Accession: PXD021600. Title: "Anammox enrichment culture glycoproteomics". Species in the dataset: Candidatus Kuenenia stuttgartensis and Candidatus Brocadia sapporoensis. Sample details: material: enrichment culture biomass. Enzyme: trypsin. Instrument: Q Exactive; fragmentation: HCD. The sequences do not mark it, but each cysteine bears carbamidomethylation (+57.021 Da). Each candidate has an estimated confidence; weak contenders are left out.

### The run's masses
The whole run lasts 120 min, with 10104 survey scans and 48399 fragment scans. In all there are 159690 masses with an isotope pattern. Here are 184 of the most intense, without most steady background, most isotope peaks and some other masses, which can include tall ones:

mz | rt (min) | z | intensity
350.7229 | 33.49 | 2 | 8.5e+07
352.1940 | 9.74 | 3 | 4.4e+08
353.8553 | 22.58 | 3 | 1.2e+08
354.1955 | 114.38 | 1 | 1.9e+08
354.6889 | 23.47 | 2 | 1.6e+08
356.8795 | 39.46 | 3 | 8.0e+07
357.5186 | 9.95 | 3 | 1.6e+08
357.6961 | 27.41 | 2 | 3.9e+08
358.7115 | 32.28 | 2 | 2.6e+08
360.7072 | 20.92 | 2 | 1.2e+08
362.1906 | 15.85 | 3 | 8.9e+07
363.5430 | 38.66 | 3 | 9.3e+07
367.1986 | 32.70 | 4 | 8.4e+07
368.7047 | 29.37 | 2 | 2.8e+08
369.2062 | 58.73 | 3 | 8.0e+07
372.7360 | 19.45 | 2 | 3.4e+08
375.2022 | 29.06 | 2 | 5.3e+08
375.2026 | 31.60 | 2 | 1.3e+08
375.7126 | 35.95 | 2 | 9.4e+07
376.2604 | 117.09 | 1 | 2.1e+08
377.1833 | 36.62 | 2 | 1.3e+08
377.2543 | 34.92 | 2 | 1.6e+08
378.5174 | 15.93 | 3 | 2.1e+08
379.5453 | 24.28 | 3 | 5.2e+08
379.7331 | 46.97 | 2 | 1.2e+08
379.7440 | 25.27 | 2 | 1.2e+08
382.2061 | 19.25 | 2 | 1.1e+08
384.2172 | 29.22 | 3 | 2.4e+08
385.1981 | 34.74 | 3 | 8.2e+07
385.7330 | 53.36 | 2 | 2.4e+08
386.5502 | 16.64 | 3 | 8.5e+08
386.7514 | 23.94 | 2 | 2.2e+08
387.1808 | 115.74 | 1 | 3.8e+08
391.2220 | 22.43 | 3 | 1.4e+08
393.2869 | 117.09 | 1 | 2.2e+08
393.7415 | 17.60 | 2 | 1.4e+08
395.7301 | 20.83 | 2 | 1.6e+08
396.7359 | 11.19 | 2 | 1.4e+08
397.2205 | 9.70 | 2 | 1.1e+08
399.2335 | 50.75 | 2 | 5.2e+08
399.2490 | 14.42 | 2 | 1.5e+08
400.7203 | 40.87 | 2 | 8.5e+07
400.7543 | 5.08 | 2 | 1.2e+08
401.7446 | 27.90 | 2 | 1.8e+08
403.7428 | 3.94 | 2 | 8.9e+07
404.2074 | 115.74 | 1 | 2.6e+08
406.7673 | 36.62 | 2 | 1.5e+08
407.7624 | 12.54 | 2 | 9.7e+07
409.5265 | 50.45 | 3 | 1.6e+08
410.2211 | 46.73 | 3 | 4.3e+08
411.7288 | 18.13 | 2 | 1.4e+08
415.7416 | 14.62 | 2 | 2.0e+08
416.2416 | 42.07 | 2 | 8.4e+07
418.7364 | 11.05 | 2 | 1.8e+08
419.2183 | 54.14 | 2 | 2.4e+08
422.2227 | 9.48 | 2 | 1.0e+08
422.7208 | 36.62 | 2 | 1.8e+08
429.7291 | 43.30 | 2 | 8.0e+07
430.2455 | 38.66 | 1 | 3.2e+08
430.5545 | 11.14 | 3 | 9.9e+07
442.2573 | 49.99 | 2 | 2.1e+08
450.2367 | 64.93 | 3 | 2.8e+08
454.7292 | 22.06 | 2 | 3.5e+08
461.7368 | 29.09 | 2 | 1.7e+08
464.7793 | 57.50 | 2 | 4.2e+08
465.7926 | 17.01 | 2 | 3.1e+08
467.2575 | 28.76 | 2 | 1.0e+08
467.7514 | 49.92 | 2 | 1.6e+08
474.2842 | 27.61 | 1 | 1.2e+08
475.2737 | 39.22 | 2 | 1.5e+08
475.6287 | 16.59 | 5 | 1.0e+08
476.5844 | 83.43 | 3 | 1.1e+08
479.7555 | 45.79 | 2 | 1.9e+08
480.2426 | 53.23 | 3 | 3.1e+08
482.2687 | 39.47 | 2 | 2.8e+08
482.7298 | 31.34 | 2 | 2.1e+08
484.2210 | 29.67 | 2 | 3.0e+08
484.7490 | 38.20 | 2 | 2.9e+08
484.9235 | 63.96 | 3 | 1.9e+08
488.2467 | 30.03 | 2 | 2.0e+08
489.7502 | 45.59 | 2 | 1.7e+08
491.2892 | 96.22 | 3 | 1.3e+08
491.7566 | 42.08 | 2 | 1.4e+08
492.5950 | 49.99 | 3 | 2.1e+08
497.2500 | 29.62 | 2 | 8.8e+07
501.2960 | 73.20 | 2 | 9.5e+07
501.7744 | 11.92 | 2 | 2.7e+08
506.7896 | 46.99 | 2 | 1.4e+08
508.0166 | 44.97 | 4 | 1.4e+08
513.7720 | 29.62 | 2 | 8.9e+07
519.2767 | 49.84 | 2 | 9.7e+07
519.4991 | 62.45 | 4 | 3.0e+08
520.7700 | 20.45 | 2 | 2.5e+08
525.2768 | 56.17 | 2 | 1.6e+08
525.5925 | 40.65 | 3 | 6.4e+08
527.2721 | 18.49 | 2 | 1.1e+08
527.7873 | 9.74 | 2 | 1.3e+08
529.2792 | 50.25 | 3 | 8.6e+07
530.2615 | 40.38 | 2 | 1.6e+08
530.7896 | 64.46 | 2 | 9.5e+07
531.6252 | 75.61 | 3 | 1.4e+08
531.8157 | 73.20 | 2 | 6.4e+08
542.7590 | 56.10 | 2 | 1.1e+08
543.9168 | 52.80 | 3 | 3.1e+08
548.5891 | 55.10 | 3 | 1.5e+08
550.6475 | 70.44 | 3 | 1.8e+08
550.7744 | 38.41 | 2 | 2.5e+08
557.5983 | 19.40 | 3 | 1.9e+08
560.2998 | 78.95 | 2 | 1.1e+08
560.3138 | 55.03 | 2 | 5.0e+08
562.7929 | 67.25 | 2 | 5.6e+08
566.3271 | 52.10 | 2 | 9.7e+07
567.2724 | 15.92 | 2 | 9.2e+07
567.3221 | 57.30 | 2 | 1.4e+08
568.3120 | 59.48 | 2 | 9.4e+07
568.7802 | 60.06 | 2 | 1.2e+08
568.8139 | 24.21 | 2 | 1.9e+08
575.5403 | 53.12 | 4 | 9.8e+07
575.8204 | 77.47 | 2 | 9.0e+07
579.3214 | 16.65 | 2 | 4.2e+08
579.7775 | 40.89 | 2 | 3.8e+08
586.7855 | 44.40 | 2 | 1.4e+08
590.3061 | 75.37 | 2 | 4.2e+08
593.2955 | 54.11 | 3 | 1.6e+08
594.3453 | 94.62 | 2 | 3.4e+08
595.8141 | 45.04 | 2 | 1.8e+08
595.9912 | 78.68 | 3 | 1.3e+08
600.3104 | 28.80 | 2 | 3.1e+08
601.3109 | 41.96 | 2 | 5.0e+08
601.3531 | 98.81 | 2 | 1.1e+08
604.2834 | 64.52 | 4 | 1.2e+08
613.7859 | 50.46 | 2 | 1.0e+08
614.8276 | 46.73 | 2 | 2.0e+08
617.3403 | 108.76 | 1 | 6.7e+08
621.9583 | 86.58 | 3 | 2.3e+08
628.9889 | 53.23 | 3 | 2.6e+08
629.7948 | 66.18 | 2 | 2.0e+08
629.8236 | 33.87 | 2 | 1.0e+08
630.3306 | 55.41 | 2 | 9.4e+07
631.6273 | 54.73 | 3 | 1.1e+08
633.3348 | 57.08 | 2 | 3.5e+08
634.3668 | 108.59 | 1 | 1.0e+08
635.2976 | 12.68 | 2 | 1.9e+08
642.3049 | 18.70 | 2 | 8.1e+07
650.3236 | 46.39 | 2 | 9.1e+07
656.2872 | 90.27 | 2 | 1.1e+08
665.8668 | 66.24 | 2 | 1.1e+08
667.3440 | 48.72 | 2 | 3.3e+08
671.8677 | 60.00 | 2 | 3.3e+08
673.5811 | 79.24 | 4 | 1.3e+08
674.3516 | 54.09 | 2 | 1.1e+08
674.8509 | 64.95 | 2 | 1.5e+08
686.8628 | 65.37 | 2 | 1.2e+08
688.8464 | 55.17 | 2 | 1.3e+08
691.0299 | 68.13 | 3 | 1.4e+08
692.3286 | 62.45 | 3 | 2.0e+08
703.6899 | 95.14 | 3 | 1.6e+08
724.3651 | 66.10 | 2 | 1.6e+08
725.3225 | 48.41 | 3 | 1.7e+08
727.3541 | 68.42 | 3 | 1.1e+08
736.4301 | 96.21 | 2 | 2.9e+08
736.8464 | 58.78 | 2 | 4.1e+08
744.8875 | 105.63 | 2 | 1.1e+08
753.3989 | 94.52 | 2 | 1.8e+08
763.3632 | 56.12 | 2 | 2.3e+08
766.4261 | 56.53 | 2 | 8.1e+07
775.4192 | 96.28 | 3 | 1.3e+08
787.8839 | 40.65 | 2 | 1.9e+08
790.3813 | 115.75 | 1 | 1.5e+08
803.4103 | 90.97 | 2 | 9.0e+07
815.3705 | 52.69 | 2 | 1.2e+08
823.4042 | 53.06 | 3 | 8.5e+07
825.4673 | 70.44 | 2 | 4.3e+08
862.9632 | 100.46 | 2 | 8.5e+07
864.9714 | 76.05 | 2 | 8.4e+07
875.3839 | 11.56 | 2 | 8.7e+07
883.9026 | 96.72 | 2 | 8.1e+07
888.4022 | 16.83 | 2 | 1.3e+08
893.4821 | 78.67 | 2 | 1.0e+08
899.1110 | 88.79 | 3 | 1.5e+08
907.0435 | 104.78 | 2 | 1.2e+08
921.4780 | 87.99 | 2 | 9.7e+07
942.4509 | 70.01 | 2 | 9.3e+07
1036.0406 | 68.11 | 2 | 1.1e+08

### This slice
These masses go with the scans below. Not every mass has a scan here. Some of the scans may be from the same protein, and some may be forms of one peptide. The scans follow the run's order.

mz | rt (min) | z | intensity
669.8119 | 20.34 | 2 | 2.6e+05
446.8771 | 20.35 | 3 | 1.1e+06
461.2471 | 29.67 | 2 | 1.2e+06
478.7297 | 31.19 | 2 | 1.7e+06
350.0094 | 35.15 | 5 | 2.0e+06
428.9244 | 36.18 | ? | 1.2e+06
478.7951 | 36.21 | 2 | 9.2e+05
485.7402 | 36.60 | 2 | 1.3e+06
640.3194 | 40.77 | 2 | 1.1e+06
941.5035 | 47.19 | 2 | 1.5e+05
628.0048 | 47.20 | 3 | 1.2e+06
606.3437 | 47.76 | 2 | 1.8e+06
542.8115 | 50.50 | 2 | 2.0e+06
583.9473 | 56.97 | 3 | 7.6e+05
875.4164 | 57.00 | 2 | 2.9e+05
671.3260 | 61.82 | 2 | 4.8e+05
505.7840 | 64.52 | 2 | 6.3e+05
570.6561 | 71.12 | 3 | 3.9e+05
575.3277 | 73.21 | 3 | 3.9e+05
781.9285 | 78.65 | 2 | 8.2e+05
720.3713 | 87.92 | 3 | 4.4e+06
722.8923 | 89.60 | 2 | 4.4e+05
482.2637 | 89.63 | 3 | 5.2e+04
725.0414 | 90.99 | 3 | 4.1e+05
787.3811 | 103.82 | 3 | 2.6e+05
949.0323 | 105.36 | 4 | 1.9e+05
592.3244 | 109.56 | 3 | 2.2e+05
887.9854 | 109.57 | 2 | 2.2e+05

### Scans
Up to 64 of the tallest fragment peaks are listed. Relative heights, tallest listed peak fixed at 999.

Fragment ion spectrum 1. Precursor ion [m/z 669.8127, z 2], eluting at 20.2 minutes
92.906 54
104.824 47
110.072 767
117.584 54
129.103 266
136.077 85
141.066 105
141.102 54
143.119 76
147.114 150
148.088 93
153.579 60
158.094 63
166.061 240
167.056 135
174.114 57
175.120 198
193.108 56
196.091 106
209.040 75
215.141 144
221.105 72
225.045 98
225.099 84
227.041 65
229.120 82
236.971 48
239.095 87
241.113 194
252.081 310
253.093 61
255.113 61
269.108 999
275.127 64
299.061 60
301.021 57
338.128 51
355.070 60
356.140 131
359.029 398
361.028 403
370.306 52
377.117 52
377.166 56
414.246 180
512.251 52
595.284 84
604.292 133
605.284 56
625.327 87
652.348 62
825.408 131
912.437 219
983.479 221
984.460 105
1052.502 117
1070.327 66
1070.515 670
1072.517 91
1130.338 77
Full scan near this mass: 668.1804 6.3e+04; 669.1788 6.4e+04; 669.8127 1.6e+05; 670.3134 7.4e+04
Fragment assignments:
175.120 y1
625.327 y5
825.408 y7
912.437 y8
983.479 y9
1070.515 y10
604.292 y11^2
269.108 b2
356.140 b3
158.094 y1-NH3
1052.502 y10-H2O
595.284 y11-H2O^2
338.128 b3-H2O
241.113 a2
225.099 internal HS
110.072 Imm-H
136.077 Imm-Y
Peptide call: MHSASAEYTVSR
Match confidence: almost certain
Protein: Lon protease (lon, Q1PXW3, Kuenenia stuttgartiensis)

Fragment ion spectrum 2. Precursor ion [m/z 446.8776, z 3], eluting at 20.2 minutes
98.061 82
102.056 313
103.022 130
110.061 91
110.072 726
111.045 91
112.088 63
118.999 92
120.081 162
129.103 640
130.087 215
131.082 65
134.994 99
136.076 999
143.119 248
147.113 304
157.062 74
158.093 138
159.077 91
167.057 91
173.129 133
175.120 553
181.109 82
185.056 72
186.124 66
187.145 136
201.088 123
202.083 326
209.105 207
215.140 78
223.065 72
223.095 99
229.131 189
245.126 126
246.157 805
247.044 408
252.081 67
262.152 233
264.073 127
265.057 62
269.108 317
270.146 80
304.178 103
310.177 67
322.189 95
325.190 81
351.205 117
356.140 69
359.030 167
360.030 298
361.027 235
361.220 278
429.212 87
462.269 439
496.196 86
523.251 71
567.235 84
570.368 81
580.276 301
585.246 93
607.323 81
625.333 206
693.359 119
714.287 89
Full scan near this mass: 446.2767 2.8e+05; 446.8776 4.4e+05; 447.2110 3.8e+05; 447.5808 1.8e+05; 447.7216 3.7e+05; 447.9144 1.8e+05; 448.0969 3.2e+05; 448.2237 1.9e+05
Same neutral mass as scan 1, at another charge and at about the same time. The peaks in common include that scan's b2, b3, y1 and y5.
Fragment assignments:
175.120 y1
262.152 y2
361.220 y3
462.269 y4
625.333 y5
269.108 b2
356.140 b3
585.246 b6
714.287 b7
158.093 y1-NH3
245.126 y2-NH3
607.323 y5-H2O
496.196 b5-H2O
567.235 b6-H2O
102.056 Imm-E
110.072 Imm-H
112.088 Imm-R-NH3
136.076 Imm-Y
Peptide call: MHSASAEYTVSR
Match confidence: almost certain
Protein: Lon protease (lon, Q1PXW3, Kuenenia stuttgartiensis)

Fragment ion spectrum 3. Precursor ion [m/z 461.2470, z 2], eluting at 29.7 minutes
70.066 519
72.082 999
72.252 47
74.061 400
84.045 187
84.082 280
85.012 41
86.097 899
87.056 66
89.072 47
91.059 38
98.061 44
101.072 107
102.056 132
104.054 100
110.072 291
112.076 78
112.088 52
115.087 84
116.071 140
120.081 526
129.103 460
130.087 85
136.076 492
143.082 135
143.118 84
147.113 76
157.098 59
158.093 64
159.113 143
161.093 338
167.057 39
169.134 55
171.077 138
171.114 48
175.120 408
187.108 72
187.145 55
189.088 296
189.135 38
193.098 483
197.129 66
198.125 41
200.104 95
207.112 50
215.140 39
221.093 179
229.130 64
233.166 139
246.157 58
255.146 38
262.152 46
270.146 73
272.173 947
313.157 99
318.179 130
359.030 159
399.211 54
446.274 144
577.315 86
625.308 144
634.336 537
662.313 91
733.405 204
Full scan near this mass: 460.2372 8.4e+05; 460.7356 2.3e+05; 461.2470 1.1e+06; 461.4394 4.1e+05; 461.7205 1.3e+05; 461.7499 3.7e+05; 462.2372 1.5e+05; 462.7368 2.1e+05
Fragment assignments:
175.120 y1
246.157 y2
446.274 y4
577.315 y5
634.336 y6
733.405 y7
189.088 b2
158.093 y1-NH3
229.130 y2-NH3
171.077 b2-H2O
270.146 b3-H2O
74.061 a1
161.093 a2
72.082 Imm-V
86.097 Imm-L/I
104.054 Imm-M
112.088 Imm-R-NH3
Peptide call: TSVGMSIAR
Match confidence: almost certain
Protein: Lon protease (lon, Q1PXW3, Kuenenia stuttgartiensis)

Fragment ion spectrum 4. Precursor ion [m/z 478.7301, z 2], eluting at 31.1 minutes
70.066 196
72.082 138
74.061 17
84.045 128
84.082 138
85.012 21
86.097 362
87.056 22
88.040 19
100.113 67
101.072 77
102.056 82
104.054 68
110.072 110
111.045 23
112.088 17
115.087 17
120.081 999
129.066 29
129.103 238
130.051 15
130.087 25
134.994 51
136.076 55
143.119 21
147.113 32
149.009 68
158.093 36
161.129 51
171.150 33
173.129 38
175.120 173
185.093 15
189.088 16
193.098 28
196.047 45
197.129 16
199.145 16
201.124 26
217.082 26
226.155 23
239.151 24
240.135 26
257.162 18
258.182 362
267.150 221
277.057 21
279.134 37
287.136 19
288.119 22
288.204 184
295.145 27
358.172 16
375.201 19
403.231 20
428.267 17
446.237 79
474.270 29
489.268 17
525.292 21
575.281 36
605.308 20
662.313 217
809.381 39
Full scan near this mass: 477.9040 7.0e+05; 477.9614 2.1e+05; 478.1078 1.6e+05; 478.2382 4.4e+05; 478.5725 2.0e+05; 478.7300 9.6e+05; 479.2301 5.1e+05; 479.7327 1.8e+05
Fragment assignments:
175.120 y1
375.201 y3
446.237 y4
575.281 y5
662.313 y6
809.381 y7
295.145 b2
158.093 y1-NH3
287.136 y2-NH3
358.172 y3-NH3
267.150 a2
288.119 internal SEA
84.045 Imm-E-H2O
102.056 Imm-E
112.088 Imm-R-NH3
120.081 Imm-F
Peptide call: FFSEAAER
Match confidence: almost certain
Protein: Lon protease (lon, Q1PXW3, Kuenenia stuttgartiensis)

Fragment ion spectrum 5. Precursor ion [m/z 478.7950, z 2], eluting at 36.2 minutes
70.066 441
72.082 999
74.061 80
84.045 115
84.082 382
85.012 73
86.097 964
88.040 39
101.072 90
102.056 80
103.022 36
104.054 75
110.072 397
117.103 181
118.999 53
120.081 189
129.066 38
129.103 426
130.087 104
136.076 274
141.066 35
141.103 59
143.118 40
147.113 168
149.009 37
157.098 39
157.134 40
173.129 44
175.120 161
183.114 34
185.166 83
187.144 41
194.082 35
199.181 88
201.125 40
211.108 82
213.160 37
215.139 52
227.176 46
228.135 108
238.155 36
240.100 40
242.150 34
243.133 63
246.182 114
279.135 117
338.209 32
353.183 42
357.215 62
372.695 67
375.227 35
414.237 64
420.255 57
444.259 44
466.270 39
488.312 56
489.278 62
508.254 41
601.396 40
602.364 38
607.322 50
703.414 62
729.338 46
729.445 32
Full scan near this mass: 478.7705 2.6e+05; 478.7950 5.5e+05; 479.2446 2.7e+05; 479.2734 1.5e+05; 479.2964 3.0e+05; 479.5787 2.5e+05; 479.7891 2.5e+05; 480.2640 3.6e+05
Fragment assignments:
147.113 y1
246.182 y2
375.227 y3
488.312 y4
601.396 y5
729.445 y6
228.135 b2
129.103 y1-H2O
130.087 y1-NH3
357.215 y3-H2O
420.255 y7-H2O^2
211.108 b2-NH3
72.082 Imm-V
84.045 Imm-E-H2O
84.082 Imm-K-NH3
86.097 Imm-L/I
101.072 Imm-Q
102.056 Imm-E
Peptide call: VQQLLEVK
Match confidence: almost certain
Protein: D-alanine--D-alanine ligase (ddlA, Q1Q6C5, Kuenenia stuttgartiensis)

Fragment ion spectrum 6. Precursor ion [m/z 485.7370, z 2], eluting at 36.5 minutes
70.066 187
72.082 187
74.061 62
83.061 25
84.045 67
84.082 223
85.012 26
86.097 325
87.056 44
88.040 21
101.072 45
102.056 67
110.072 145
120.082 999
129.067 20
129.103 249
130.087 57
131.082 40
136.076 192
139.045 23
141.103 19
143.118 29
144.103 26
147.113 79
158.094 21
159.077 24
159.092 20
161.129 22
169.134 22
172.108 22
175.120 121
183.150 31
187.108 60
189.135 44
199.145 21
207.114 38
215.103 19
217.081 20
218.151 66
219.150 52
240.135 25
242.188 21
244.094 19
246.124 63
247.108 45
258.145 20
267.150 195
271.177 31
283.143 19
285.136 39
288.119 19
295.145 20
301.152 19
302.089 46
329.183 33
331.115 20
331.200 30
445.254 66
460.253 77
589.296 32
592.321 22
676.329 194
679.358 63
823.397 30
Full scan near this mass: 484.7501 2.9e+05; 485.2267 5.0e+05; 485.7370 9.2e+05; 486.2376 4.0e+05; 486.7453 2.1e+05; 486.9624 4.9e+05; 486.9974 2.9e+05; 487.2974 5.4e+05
Relative to scan 4, this peptide measures about 14.01 Da heavier. The peaks in common include that scan's b2 and y1. Shifted by that mass: that scan's y4 to 460.253, y5 to 589.296, y6 to 676.329, y7 to 823.397.
Fragment assignments:
175.120 y1
460.253 y4
589.296 y5
676.329 y6
823.397 y7
295.145 b2
158.094 y1-NH3
301.152 y2-NH3
267.150 a2
288.119 internal SEA
84.045 Imm-E-H2O
102.056 Imm-E
120.082 Imm-F
Peptide call: FFSEAAE[Methyl]R
Match confidence: about even
Other possibilities: FFSEAAER[Methyl] - less likely
Positional isomers that this scan does not fully resolve.
Protein: Lon protease (lon, Q1PXW3, Kuenenia stuttgartiensis), if the peptide is right

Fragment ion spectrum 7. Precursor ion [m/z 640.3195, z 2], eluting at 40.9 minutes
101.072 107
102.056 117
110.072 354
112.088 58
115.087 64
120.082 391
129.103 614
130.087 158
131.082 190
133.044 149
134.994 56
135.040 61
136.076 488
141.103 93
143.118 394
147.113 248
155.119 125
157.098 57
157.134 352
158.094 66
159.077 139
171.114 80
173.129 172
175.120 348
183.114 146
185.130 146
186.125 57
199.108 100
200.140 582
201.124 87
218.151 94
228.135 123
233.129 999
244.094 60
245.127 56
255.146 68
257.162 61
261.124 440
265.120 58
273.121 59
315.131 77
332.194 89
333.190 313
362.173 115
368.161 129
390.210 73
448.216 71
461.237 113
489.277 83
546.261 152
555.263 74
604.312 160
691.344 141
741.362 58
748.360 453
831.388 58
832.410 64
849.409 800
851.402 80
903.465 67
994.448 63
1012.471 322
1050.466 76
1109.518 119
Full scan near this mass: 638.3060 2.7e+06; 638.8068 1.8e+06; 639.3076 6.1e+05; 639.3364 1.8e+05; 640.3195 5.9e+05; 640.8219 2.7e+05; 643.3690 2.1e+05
Fragment assignments:
175.120 y1
333.190 y3
448.216 y4
604.312 y6
691.344 y7
748.360 y8
849.409 y9
1012.471 y10
1109.518 y11
555.263 y11^2
171.114 b2
832.410 b9
158.094 y1-NH3
245.127 y2-NH3
831.388 y9-H2O
994.448 y10-H2O
546.261 y11-H2O^2
143.118 a2
362.173 internal PYT
112.088 Imm-R-NH3
136.076 Imm-Y
Peptide call: GIPYTGSGVDASR
Match confidence: almost certain
Protein: D-alanine--D-alanine ligase (ddlA, Q1Q6C5, Kuenenia stuttgartiensis)

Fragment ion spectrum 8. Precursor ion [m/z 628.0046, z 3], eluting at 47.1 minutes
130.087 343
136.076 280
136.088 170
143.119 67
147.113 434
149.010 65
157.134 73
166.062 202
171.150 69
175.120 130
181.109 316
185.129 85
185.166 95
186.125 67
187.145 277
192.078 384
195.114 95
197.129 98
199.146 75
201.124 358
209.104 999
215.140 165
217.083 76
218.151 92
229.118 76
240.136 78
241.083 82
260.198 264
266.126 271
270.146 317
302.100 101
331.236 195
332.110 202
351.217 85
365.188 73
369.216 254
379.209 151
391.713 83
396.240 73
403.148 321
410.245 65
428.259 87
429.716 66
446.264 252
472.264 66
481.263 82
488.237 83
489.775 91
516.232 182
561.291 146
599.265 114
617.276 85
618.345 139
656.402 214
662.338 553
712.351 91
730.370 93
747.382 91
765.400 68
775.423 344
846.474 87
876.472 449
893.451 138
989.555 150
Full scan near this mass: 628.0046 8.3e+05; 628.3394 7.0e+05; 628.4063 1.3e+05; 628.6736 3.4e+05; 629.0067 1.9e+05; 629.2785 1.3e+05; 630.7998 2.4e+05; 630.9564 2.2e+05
Fragment assignments:
147.113 y1
260.198 y2
331.236 y3
446.264 y4
561.291 y5
662.338 y6
775.423 y7
876.472 y8
989.555 y9
209.104 b2
266.126 b3
379.209 b4
765.400 b7
893.451 b8
130.087 y1-NH3
618.345 b6-H2O
747.382 b7-H2O
181.109 a2
351.217 a4
157.134 internal AI-CO
185.129 internal AI
187.145 internal LT-CO
197.129 internal LT-H2O
215.140 internal LT
217.083 internal TD
302.100 internal DDA
332.110 internal TDD
403.148 internal TDDA
Peptide call: AHGLKEEQLTITDDAIK
Match confidence: almost certain
Protein: Lon protease (lon, Q1PXW3, Kuenenia stuttgartiensis)

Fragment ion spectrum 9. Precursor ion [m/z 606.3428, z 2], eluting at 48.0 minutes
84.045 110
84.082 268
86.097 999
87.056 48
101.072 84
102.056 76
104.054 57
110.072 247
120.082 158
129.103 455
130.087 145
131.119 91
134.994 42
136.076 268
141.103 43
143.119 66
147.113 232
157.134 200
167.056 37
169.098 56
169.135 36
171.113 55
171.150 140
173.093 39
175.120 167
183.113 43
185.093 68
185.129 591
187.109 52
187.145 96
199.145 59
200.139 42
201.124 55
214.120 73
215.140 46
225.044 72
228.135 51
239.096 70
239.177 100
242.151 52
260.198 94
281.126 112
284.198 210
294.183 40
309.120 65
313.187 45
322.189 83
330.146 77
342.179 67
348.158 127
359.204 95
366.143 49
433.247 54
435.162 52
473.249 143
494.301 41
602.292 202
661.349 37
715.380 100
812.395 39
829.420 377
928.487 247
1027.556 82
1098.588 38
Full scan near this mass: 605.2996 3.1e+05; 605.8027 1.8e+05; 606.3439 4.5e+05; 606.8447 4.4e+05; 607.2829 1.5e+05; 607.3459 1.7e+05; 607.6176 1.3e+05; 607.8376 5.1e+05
Fragment assignments:
175.120 y1
359.204 y3
473.249 y4
602.292 y5
715.380 y6
829.420 y7
928.487 y8
1027.556 y9
1098.588 y10
185.129 b2
284.198 b3
342.179 y3-NH3
812.395 y7-NH3
157.134 a2
143.119 internal AV-CO
171.113 internal AV
171.150 internal VV-CO
185.093 internal PS
199.145 internal VV
200.139 internal NI-CO
214.120 internal VN
228.135 internal NI
313.187 internal VVN
84.045 Imm-E-H2O
86.097 Imm-L/I
87.056 Imm-N
102.056 Imm-E
Peptide call: IAVVNIENPSR
Match confidence: almost certain
Protein: Lon protease (lon, Q1PXW3, Kuenenia stuttgartiensis)

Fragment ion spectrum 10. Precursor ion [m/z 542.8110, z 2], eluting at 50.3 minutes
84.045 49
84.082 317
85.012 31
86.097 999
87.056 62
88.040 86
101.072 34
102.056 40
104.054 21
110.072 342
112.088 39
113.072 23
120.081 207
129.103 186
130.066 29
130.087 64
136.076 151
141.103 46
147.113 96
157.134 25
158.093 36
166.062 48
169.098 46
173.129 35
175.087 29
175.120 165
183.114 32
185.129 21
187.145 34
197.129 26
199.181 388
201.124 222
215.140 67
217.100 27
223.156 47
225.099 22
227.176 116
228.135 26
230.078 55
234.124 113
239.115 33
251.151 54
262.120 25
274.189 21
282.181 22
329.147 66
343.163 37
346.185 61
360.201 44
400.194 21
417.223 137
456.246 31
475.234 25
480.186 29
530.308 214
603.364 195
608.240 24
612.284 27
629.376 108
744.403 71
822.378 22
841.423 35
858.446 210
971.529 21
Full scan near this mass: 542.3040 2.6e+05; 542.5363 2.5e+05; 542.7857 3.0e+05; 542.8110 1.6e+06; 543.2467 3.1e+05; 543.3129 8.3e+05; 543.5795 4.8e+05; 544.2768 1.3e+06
Fragment assignments:
175.120 y1
346.185 y3
417.223 y4
530.308 y5
629.376 y6
744.403 y7
858.446 y8
971.529 y9
227.176 b2
456.246 b4
158.093 y1-NH3
400.194 y4-NH3
841.423 y8-NH3
199.181 a2
157.134 internal LA-CO
185.129 internal LA
228.135 internal LN
230.078 internal ND
329.147 internal NDV
343.163 internal LND
86.097 Imm-L/I
87.056 Imm-N
88.040 Imm-D
112.088 Imm-R-NH3
Peptide call: LLNDVLAGNR
Match confidence: almost certain
Protein: Lon protease (lon, Q1PXW3, Kuenenia stuttgartiensis)

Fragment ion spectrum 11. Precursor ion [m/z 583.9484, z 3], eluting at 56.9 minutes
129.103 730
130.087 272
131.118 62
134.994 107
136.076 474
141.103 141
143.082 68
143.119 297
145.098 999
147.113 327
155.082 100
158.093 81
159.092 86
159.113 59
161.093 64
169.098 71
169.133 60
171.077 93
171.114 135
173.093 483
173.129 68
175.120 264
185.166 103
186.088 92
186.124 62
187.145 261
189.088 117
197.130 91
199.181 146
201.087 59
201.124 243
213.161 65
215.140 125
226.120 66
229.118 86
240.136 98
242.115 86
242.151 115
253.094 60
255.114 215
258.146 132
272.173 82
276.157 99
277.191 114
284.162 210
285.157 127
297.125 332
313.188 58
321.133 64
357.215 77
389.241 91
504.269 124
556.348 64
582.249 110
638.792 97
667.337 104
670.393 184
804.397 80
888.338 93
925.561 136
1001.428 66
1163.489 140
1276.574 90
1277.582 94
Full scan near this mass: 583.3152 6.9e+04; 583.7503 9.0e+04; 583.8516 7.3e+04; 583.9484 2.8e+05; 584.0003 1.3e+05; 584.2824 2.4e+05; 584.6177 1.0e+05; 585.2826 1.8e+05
Fragment assignments:
147.113 y1
276.157 y2
389.241 y3
504.269 y4
667.337 y5
804.397 y6
1163.489 y9
582.249 y9^2
1276.574 y10
638.792 y10^2
173.093 b2
129.103 y1-H2O
130.087 y1-NH3
258.146 y2-H2O
155.082 b2-H2O
242.115 b3-H2O
145.098 a2
136.076 Imm-Y
1277.582 y10 isotope
Peptide call: TASTILDEDHYDLEK
Match confidence: almost certain
Protein: Lon protease (lon, Q1PXW3, Kuenenia stuttgartiensis)

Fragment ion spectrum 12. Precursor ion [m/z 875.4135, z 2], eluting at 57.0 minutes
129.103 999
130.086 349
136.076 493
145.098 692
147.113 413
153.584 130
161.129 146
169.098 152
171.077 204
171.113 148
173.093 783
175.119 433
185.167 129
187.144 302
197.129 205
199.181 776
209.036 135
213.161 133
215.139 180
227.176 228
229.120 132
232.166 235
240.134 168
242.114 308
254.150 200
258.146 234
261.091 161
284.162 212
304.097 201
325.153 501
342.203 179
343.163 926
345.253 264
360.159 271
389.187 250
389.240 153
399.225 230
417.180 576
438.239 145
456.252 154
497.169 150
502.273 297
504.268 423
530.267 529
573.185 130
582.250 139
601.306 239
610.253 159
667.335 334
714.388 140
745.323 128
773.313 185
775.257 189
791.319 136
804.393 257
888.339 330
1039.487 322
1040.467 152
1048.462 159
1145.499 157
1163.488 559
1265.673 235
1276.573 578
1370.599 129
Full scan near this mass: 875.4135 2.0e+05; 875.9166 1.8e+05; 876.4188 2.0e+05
Same neutral mass as scan 11, in a different charge state and at about the same time. Recurring here: scan 11's y1, y3, y4, y5, y6, y9, y9^2 and y10.
Fragment assignments:
147.113 y1
389.240 y3
504.268 y4
667.335 y5
804.393 y6
1048.462 y8
1163.488 y9
582.250 y9^2
1276.573 y10
173.093 b2
129.103 y1-H2O
130.086 y1-NH3
258.146 y2-H2O
242.114 b3-H2O
343.163 b4-H2O
145.098 a2
342.203 internal ILD
136.076 Imm-Y
Peptide call: TASTILDEDHYDLEK
Match confidence: almost certain
Protein: Lon protease (lon, Q1PXW3, Kuenenia stuttgartiensis)

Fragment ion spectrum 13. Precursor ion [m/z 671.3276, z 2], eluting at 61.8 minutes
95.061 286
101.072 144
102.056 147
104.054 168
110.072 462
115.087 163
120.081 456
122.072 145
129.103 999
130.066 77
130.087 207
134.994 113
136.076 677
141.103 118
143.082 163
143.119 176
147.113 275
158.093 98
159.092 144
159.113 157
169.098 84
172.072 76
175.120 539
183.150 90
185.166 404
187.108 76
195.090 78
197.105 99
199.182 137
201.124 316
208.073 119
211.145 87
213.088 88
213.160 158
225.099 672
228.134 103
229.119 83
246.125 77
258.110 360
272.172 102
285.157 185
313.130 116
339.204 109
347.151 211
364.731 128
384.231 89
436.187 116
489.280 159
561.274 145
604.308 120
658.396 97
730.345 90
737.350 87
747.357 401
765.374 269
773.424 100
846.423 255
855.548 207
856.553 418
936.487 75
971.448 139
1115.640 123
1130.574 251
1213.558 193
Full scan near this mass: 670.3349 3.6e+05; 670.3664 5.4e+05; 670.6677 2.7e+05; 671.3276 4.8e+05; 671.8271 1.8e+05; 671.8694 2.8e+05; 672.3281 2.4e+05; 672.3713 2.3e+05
Fragment assignments:
147.113 y1
436.187 y3
737.350 y6
971.448 y8
143.082 b2
258.110 b3
129.103 y1-H2O
130.087 y1-NH3
115.087 a2
102.056 Imm-E
120.081 Imm-F
Peptide call: AADISFTSLCEK
Match confidence: almost certain
Protein: D-alanine--D-alanine ligase (ddlA, Q1Q6C5, Kuenenia stuttgartiensis)
Likely also present: VIGNLVWSNQGR [z=2] - y1 175.120, b2 213.160, y5 561.274, y6 747.357, y7 846.423, y10 1130.574

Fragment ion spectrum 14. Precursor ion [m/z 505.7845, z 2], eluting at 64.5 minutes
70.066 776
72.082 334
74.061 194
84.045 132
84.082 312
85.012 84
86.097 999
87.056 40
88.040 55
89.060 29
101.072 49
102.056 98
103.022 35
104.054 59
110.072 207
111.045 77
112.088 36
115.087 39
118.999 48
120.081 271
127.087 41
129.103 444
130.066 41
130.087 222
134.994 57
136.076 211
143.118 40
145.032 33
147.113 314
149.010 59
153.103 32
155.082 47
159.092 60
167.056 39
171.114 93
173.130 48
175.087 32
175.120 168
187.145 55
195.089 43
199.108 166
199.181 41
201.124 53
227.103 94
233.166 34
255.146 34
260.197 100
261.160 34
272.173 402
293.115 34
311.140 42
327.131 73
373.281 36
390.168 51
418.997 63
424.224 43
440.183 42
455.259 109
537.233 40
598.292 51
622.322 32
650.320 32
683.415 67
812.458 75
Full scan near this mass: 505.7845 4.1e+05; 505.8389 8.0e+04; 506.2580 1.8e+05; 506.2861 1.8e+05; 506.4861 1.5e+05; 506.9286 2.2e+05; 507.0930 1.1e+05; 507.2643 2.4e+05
Fragment assignments:
147.113 y1
260.197 y2
373.281 y3
683.415 y5
812.458 y6
455.259 y7^2
199.108 b2
129.103 y1-H2O
130.087 y1-NH3
74.061 a1
171.114 a2
227.103 internal PE
233.166 internal FL-CO
261.160 internal FL
293.115 internal EY
311.140 internal YF
390.168 internal PEY
424.224 internal YFL
440.183 internal EYF
537.233 internal PEYF
650.320 internal PEYFL
70.066 Imm-P
84.045 Imm-E-H2O
84.082 Imm-K-NH3
86.097 Imm-L/I
102.056 Imm-E
120.081 Imm-F
136.076 Imm-Y
Peptide call: TPEYFLLK
Match confidence: almost certain
Protein: D-alanine--D-alanine ligase (ddlA, Q1Q6C5, Kuenenia stuttgartiensis)

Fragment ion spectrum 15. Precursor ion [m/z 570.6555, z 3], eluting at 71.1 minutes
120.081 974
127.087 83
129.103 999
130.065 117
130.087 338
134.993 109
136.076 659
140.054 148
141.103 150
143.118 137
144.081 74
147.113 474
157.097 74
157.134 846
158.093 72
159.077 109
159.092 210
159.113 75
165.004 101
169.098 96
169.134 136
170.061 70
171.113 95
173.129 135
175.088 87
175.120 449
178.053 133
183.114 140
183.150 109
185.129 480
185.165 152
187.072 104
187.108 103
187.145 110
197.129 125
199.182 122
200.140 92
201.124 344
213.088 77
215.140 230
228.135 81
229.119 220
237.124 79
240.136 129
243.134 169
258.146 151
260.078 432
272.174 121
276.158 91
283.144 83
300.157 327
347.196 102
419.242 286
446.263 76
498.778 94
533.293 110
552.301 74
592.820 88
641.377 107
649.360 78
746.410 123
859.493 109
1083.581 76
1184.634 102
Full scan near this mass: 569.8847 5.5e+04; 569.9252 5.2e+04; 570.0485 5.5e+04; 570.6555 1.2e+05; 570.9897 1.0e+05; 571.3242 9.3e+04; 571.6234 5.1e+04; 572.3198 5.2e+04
Fragment assignments:
147.113 y1
276.158 y2
347.196 y3
446.263 y4
533.293 y5
746.410 y7
859.493 y8
498.778 y9^2
1083.581 y10
1184.634 y11
592.820 y11^2
649.360 y12^2
185.129 b2
300.157 b3
129.103 y1-H2O
130.087 y1-NH3
258.146 y2-H2O
157.134 a2
Peptide call: LADLITSHLNVSVAEK
Match confidence: almost certain
Protein: Lon protease (lon, Q1PXW3, Kuenenia stuttgartiensis)

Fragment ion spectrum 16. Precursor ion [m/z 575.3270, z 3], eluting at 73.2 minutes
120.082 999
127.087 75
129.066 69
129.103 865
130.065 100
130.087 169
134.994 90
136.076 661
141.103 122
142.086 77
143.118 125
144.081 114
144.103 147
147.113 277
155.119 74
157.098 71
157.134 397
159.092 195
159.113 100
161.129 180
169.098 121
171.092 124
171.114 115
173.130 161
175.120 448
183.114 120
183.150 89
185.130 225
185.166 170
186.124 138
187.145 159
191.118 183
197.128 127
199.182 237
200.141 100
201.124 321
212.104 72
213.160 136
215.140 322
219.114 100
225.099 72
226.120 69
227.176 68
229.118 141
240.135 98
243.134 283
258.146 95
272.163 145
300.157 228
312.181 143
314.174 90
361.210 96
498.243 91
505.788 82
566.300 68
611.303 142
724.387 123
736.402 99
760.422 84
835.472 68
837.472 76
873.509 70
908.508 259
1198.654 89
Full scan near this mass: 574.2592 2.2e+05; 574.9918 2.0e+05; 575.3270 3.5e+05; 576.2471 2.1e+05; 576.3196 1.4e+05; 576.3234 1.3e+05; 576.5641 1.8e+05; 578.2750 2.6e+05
Relative to scan 15, the neutral mass is about 14.01 Da heavier. Shared peaks include scan 15's b2, b3 and y1. Moved by the same mass, divided by the ion's charge: that scan's y3 to 361.210, y7 to 760.422, y8 to 873.509, y9^2 to 505.788, y11 to 1198.654.
Fragment assignments:
147.113 y1
361.210 y3
760.422 y7
873.509 y8
505.788 y9^2
1198.654 y11
185.130 b2
300.157 b3
129.103 y1-H2O
130.087 y1-NH3
157.134 a2
272.163 a3
Peptide call: LADLITSHLNVSVAE[Methyl]K
Match confidence: more likely than not
Protein: Lon protease (lon, Q1PXW3, Kuenenia stuttgartiensis), if the peptide is right

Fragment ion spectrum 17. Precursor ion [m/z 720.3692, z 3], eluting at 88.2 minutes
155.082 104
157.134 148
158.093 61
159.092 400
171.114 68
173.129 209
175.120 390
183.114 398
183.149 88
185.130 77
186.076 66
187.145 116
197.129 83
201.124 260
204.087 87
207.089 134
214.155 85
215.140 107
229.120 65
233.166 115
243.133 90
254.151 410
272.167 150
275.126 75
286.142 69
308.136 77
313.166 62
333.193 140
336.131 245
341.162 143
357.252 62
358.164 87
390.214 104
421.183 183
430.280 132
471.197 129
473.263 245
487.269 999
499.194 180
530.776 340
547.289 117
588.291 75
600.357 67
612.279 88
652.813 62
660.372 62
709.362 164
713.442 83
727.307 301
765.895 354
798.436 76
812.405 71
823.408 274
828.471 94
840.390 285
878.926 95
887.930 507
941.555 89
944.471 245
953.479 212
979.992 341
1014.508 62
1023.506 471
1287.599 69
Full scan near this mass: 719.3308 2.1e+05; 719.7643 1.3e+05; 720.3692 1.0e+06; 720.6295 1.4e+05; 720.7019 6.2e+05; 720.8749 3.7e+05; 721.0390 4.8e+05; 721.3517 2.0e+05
Fragment assignments:
175.120 y1
430.280 y4
660.372 y6
473.263 y8^2
530.776 y9^2
588.291 y10^2
652.813 y11^2
765.895 y13^2
823.408 y14^2
887.930 y15^2
944.471 y16^2
979.992 y17^2
1023.506 y18^2
201.124 b2
158.093 y1-NH3
1287.599 y11-NH3
878.926 y15-H2O^2
1014.508 y18-H2O^2
183.114 b2-H2O
254.151 b3-H2O
173.129 a2
157.134 internal AI-CO
185.130 internal AI
215.140 internal IE-CO
229.120 internal DI
243.133 internal IE
358.164 internal IED
Peptide call: ISAIEDIIEDDRETEALAR
Match confidence: almost certain
Protein: Lon protease (lon, Q1PXW3, Kuenenia stuttgartiensis)

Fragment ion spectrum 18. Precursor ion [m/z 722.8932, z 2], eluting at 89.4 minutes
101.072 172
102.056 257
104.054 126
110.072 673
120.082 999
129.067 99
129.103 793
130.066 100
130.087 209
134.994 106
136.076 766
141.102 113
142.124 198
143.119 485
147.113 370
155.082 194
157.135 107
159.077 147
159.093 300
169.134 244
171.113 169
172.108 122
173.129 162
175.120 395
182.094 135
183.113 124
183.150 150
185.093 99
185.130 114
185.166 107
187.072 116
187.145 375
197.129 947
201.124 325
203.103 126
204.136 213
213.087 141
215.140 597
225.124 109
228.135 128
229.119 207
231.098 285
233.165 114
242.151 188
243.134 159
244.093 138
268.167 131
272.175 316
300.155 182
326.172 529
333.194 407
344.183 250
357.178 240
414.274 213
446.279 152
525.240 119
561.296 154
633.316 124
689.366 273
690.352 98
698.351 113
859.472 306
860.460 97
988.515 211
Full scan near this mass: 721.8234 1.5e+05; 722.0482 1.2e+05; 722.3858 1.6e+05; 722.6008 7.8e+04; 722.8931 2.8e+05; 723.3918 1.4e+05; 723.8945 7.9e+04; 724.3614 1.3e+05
Fragment assignments:
147.113 y1
333.194 y2
446.279 y3
689.366 y6
859.472 y8
988.515 y9
215.140 b2
344.183 b3
129.103 y1-H2O
130.087 y1-NH3
197.129 b2-H2O
326.172 b3-H2O
187.145 a2
228.135 internal GLG
242.151 internal LGA
244.093 internal GAD
300.155 internal IEG
357.178 internal EGLG
102.056 Imm-E
159.093 Imm-W
Peptide call: ITEIEGLGADIWK
Match confidence: almost certain
Protein: Glycosyltransferase 2-like domain-containing protein (KsCSTR_02130, A0A6G7GJQ5, Kuenenia stuttgartiensis)

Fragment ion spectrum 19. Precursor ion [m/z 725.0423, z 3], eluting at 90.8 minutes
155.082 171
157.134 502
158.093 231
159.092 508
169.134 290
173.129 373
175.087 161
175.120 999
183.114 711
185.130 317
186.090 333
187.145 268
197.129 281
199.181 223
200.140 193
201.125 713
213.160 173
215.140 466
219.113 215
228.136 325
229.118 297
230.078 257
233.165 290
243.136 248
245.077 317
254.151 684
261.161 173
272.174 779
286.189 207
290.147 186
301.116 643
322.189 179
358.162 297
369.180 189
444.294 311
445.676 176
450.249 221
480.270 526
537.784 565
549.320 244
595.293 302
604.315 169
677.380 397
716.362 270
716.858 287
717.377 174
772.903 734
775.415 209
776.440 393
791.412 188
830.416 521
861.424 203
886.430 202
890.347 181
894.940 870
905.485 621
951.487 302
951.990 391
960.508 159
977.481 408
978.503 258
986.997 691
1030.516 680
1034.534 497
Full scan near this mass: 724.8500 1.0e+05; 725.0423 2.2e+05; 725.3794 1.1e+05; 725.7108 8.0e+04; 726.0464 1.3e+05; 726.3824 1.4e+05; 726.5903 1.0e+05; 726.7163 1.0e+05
Fragment assignments:
175.120 y1
480.270 y8^2
537.784 y9^2
595.293 y10^2
716.362 y12^2
772.903 y13^2
830.416 y14^2
894.940 y15^2
951.487 y16^2
986.997 y17^2
1030.516 y18^2
201.125 b2
158.093 y1-NH3
886.430 y15-NH3^2
183.114 b2-H2O
254.151 b3-H2O
173.129 a2
157.134 internal AI-CO
185.130 internal AI
215.140 internal IE-CO
229.118 internal DI
243.136 internal IE
245.077 internal ED
358.162 internal IED
716.858 y12^2 isotope
951.990 y16^2 isotope
Peptide call: ISAIEDIIEDDR[Methyl]ETEALAR
Match confidence: about even
Other possibilities: ISAIEDIIEDDRE[Methyl]TEALAR - less likely; ISAIEDIIEDDRETE[Methyl]ALAR - less likely
Positional isomers that this scan does not fully resolve.
Protein: Lon protease (lon, Q1PXW3, Kuenenia stuttgartiensis), if the peptide is right

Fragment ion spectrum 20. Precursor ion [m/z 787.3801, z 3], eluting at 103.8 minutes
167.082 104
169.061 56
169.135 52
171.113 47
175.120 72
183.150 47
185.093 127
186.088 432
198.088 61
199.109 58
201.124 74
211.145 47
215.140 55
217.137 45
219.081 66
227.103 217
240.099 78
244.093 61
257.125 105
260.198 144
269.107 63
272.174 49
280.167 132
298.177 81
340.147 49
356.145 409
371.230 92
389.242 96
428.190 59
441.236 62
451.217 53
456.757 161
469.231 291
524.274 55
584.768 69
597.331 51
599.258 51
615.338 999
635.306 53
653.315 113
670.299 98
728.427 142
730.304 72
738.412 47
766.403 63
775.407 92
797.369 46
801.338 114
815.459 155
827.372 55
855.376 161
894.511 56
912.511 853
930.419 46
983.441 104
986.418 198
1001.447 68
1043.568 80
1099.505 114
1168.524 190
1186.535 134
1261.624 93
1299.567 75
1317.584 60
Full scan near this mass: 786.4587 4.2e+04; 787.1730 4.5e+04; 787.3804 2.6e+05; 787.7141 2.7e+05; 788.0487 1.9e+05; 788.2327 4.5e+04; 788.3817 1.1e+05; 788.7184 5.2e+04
Fragment assignments:
260.198 y2
389.242 y3
615.338 y5
728.427 y6
815.459 y7
912.511 y8
456.757 y8^2
1261.624 y11
186.088 b2
257.125 b3
855.376 b8
428.190 b8^2
986.418 b9
1099.505 b10
1186.535 b11
1317.584 b12
371.230 y3-H2O
597.331 y5-H2O
169.061 b2-NH3
240.099 b3-NH3
1168.524 b11-H2O
584.768 b11-H2O^2
1299.567 b12-H2O
167.082 internal PS-H2O
183.150 internal LP-CO
185.093 internal PS
199.109 internal PE-CO
201.124 internal IS
211.145 internal LP
219.081 internal SM
227.103 internal PE
244.093 internal DQ
269.107 internal HM
280.167 internal PSL-H2O
298.177 internal PSL
340.147 internal AHM
356.145 internal PEE
469.231 internal LPEE
524.274 internal PSLPE
653.315 internal PSLPEE
Peptide call: NAADQFAHMISMMPSLPEELK
Match confidence: almost certain
Protein: Lon protease (lon, Q1PXW3, Kuenenia stuttgartiensis)

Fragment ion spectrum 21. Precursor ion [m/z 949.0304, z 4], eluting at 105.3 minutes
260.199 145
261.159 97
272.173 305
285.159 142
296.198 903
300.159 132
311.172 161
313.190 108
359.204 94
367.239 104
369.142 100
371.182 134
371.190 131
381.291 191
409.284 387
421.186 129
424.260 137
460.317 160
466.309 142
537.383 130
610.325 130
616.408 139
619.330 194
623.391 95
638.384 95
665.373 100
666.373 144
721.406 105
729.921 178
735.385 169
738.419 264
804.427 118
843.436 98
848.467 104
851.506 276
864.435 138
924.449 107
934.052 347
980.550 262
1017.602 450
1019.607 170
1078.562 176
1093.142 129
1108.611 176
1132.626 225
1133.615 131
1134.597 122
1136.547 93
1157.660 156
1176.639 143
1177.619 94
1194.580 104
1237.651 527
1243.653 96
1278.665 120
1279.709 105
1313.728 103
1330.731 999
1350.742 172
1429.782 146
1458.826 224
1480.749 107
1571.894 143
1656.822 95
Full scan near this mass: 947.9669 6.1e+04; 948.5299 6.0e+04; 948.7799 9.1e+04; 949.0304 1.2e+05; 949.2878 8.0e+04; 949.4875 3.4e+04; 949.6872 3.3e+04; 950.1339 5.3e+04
Fragment assignments:
260.199 y2
460.317 y4
616.408 y6
1017.602 y11
1132.626 y12
1330.731 y14
1458.826 y15
729.921 y15^2
934.052 y19^2
623.391 b6
738.419 b7
851.506 b8
980.550 b9
1108.611 b10
1237.651 b11
619.330 b11^2
1350.742 b12
804.427 b14^2
721.406 y15-NH3^2
610.325 b11-H2O^2
296.198 internal PVV
300.159 internal LAD
311.172 internal PVN
367.239 internal GLPV
409.284 internal LPVV
424.260 internal PVNL
537.383 internal PVVIK
Peptide call: KPVNLADIEQEIQEFGLPVVIKPTN[Deamidated]GGSSIGVSIIK at M+2
Match confidence: highly likely
Protein: D-alanine--D-alanine ligase (ddlA, Q1Q6C5, Kuenenia stuttgartiensis)

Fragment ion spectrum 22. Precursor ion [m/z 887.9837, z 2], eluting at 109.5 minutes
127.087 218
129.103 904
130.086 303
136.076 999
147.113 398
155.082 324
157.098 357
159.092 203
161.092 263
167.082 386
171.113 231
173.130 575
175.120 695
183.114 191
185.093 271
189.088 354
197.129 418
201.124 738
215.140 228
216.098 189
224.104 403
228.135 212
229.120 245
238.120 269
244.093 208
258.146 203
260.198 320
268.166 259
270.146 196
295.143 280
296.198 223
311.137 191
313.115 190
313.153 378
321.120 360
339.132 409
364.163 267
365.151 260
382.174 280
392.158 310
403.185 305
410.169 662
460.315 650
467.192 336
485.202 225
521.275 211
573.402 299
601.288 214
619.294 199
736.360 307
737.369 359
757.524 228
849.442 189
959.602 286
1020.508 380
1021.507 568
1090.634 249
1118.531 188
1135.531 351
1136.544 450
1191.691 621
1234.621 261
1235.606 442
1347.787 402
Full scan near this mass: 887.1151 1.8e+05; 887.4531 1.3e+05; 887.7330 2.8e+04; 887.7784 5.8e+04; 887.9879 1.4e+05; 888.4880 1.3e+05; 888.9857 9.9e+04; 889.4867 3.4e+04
Fragment assignments:
147.113 y1
260.198 y2
460.315 y4
573.402 y5
757.524 y7
959.602 y9
1090.634 y10
1191.691 y11
1347.787 y13
485.202 b6
129.103 y1-H2O
130.086 y1-NH3
339.132 b4-H2O
410.169 b5-H2O
467.192 b6-H2O
216.098 internal SAG
228.135 internal AGV
258.146 internal GVT
313.153 internal GPSA
Peptide call: DGPSAGVTMAMALISLLK
Match confidence: almost certain
Protein: Lon protease (lon, Q1PXW3, Kuenenia stuttgartiensis)
Likely also present: TSVDINDFFAITVVDGNLNTSSTAR [z=3] - y1 175.120, b2 189.088, b4 403.185, y5 521.275, y7 736.360, y8 849.442, y10 1020.508

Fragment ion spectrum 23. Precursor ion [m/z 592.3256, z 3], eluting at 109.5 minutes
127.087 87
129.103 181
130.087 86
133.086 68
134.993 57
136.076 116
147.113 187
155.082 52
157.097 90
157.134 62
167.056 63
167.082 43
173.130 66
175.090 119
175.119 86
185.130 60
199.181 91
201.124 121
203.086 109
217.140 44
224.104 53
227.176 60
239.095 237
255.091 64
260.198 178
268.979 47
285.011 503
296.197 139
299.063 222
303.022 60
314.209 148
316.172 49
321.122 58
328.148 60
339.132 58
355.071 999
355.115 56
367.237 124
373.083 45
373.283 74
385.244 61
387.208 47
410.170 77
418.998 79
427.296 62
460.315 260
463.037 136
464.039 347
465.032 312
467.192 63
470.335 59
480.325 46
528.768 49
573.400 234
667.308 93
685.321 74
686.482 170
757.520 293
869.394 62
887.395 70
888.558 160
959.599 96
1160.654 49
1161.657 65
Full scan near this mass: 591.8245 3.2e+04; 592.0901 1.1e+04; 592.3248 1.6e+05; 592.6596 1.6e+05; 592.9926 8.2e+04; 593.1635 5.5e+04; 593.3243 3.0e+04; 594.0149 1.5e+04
The same neutral mass as scan 22, at another charge and at about the same time. Recurring here: scan 22's y1, y2, y4, y5, y7 and y9.
Fragment assignments:
147.113 y1
260.198 y2
373.283 y3
460.315 y4
573.400 y5
686.482 y6
757.520 y7
888.558 y8
959.599 y9
685.321 b8
887.395 b10
129.103 y1-H2O
130.087 y1-NH3
339.132 b4-H2O
410.170 b5-H2O
467.192 b6-H2O
667.308 b8-H2O
869.394 b10-H2O
296.197 internal LIS-H2O
314.209 internal LIS
316.172 internal MAL
385.244 internal ALIS
387.208 internal AMAL
427.296 internal LISL
Peptide call: DGPSAGVTMAMALISLLK
Match confidence: highly likely
Protein: Lon protease (lon, Q1PXW3, Kuenenia stuttgartiensis)

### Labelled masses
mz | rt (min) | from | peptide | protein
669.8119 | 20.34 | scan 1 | MHSASAEYTVSR | lon
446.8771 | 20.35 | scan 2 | MHSASAEYTVSR | lon
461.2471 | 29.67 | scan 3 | TSVGMSIAR | lon
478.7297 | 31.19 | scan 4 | FFSEAAER | lon
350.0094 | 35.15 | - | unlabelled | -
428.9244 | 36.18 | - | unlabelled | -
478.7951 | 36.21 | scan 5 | VQQLLEVK | ddlA
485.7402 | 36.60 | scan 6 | FFSEAAE[Methyl]R (uncertain) | lon, if the peptide is right
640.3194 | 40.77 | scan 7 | GIPYTGSGVDASR | ddlA
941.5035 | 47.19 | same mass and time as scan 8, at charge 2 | AHGLKEEQLTITDDAIK | lon
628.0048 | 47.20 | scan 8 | AHGLKEEQLTITDDAIK | lon
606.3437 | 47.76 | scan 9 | IAVVNIENPSR | lon
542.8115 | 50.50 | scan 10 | LLNDVLAGNR | lon
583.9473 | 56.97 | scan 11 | TASTILDEDHYDLEK | lon
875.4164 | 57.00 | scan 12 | TASTILDEDHYDLEK | lon
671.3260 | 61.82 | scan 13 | AADISFTSLCEK | ddlA
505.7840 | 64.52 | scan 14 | TPEYFLLK | ddlA
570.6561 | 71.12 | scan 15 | LADLITSHLNVSVAEK | lon
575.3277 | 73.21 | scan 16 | LADLITSHLNVSVAE[Methyl]K (uncertain) | lon, if the peptide is right
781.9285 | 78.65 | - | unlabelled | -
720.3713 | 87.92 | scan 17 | ISAIEDIIEDDRETEALAR | lon
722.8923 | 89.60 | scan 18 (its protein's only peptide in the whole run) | ITEIEGLGADIWK | Glycosyltransferase 2-like domain-containing protein (A0A6G7GJQ5) (rests on one peptide)
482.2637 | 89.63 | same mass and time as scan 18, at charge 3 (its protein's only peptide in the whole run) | ITEIEGLGADIWK | Glycosyltransferase 2-like domain-containing protein (A0A6G7GJQ5) (rests on one peptide)
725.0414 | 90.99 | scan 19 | ISAIEDIIEDDR[Methyl]ETEALAR (only a guess) | lon, if the peptide is right
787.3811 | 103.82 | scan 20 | NAADQFAHMISMMPSLPEELK | lon
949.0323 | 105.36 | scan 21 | KPVNLADIEQEIQEFGLPVVIKPTN[Deamidated]GGSSIGVSIIK at M+2 | ddlA
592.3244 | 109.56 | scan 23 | DGPSAGVTMAMALISLLK | lon
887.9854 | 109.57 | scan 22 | DGPSAGVTMAMALISLLK | lon

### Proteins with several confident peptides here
- Scans 1, 2, 3, 4, 8, 9, 10, 11, 12, 15, 17, 20, 22 and 23: 11 peptides of Lon protease (lon, Q1PXW3, Kuenenia stuttgartiensis). These scans cover residues 65-74, 140-206, 307-318, 341-355, 389-397, 540-556, 610-617 and 702-719 of its 805 residues. Scans 6, 16 and 19 may belong here too.
- Scans 5, 7, 13, 14 and 21: 5 peptides of D-alanine--D-alanine ligase (ddlA, Q1Q6C5, Kuenenia stuttgartiensis). These scans cover residues 73-93, 112-155 and 304-315 of its 334 residues.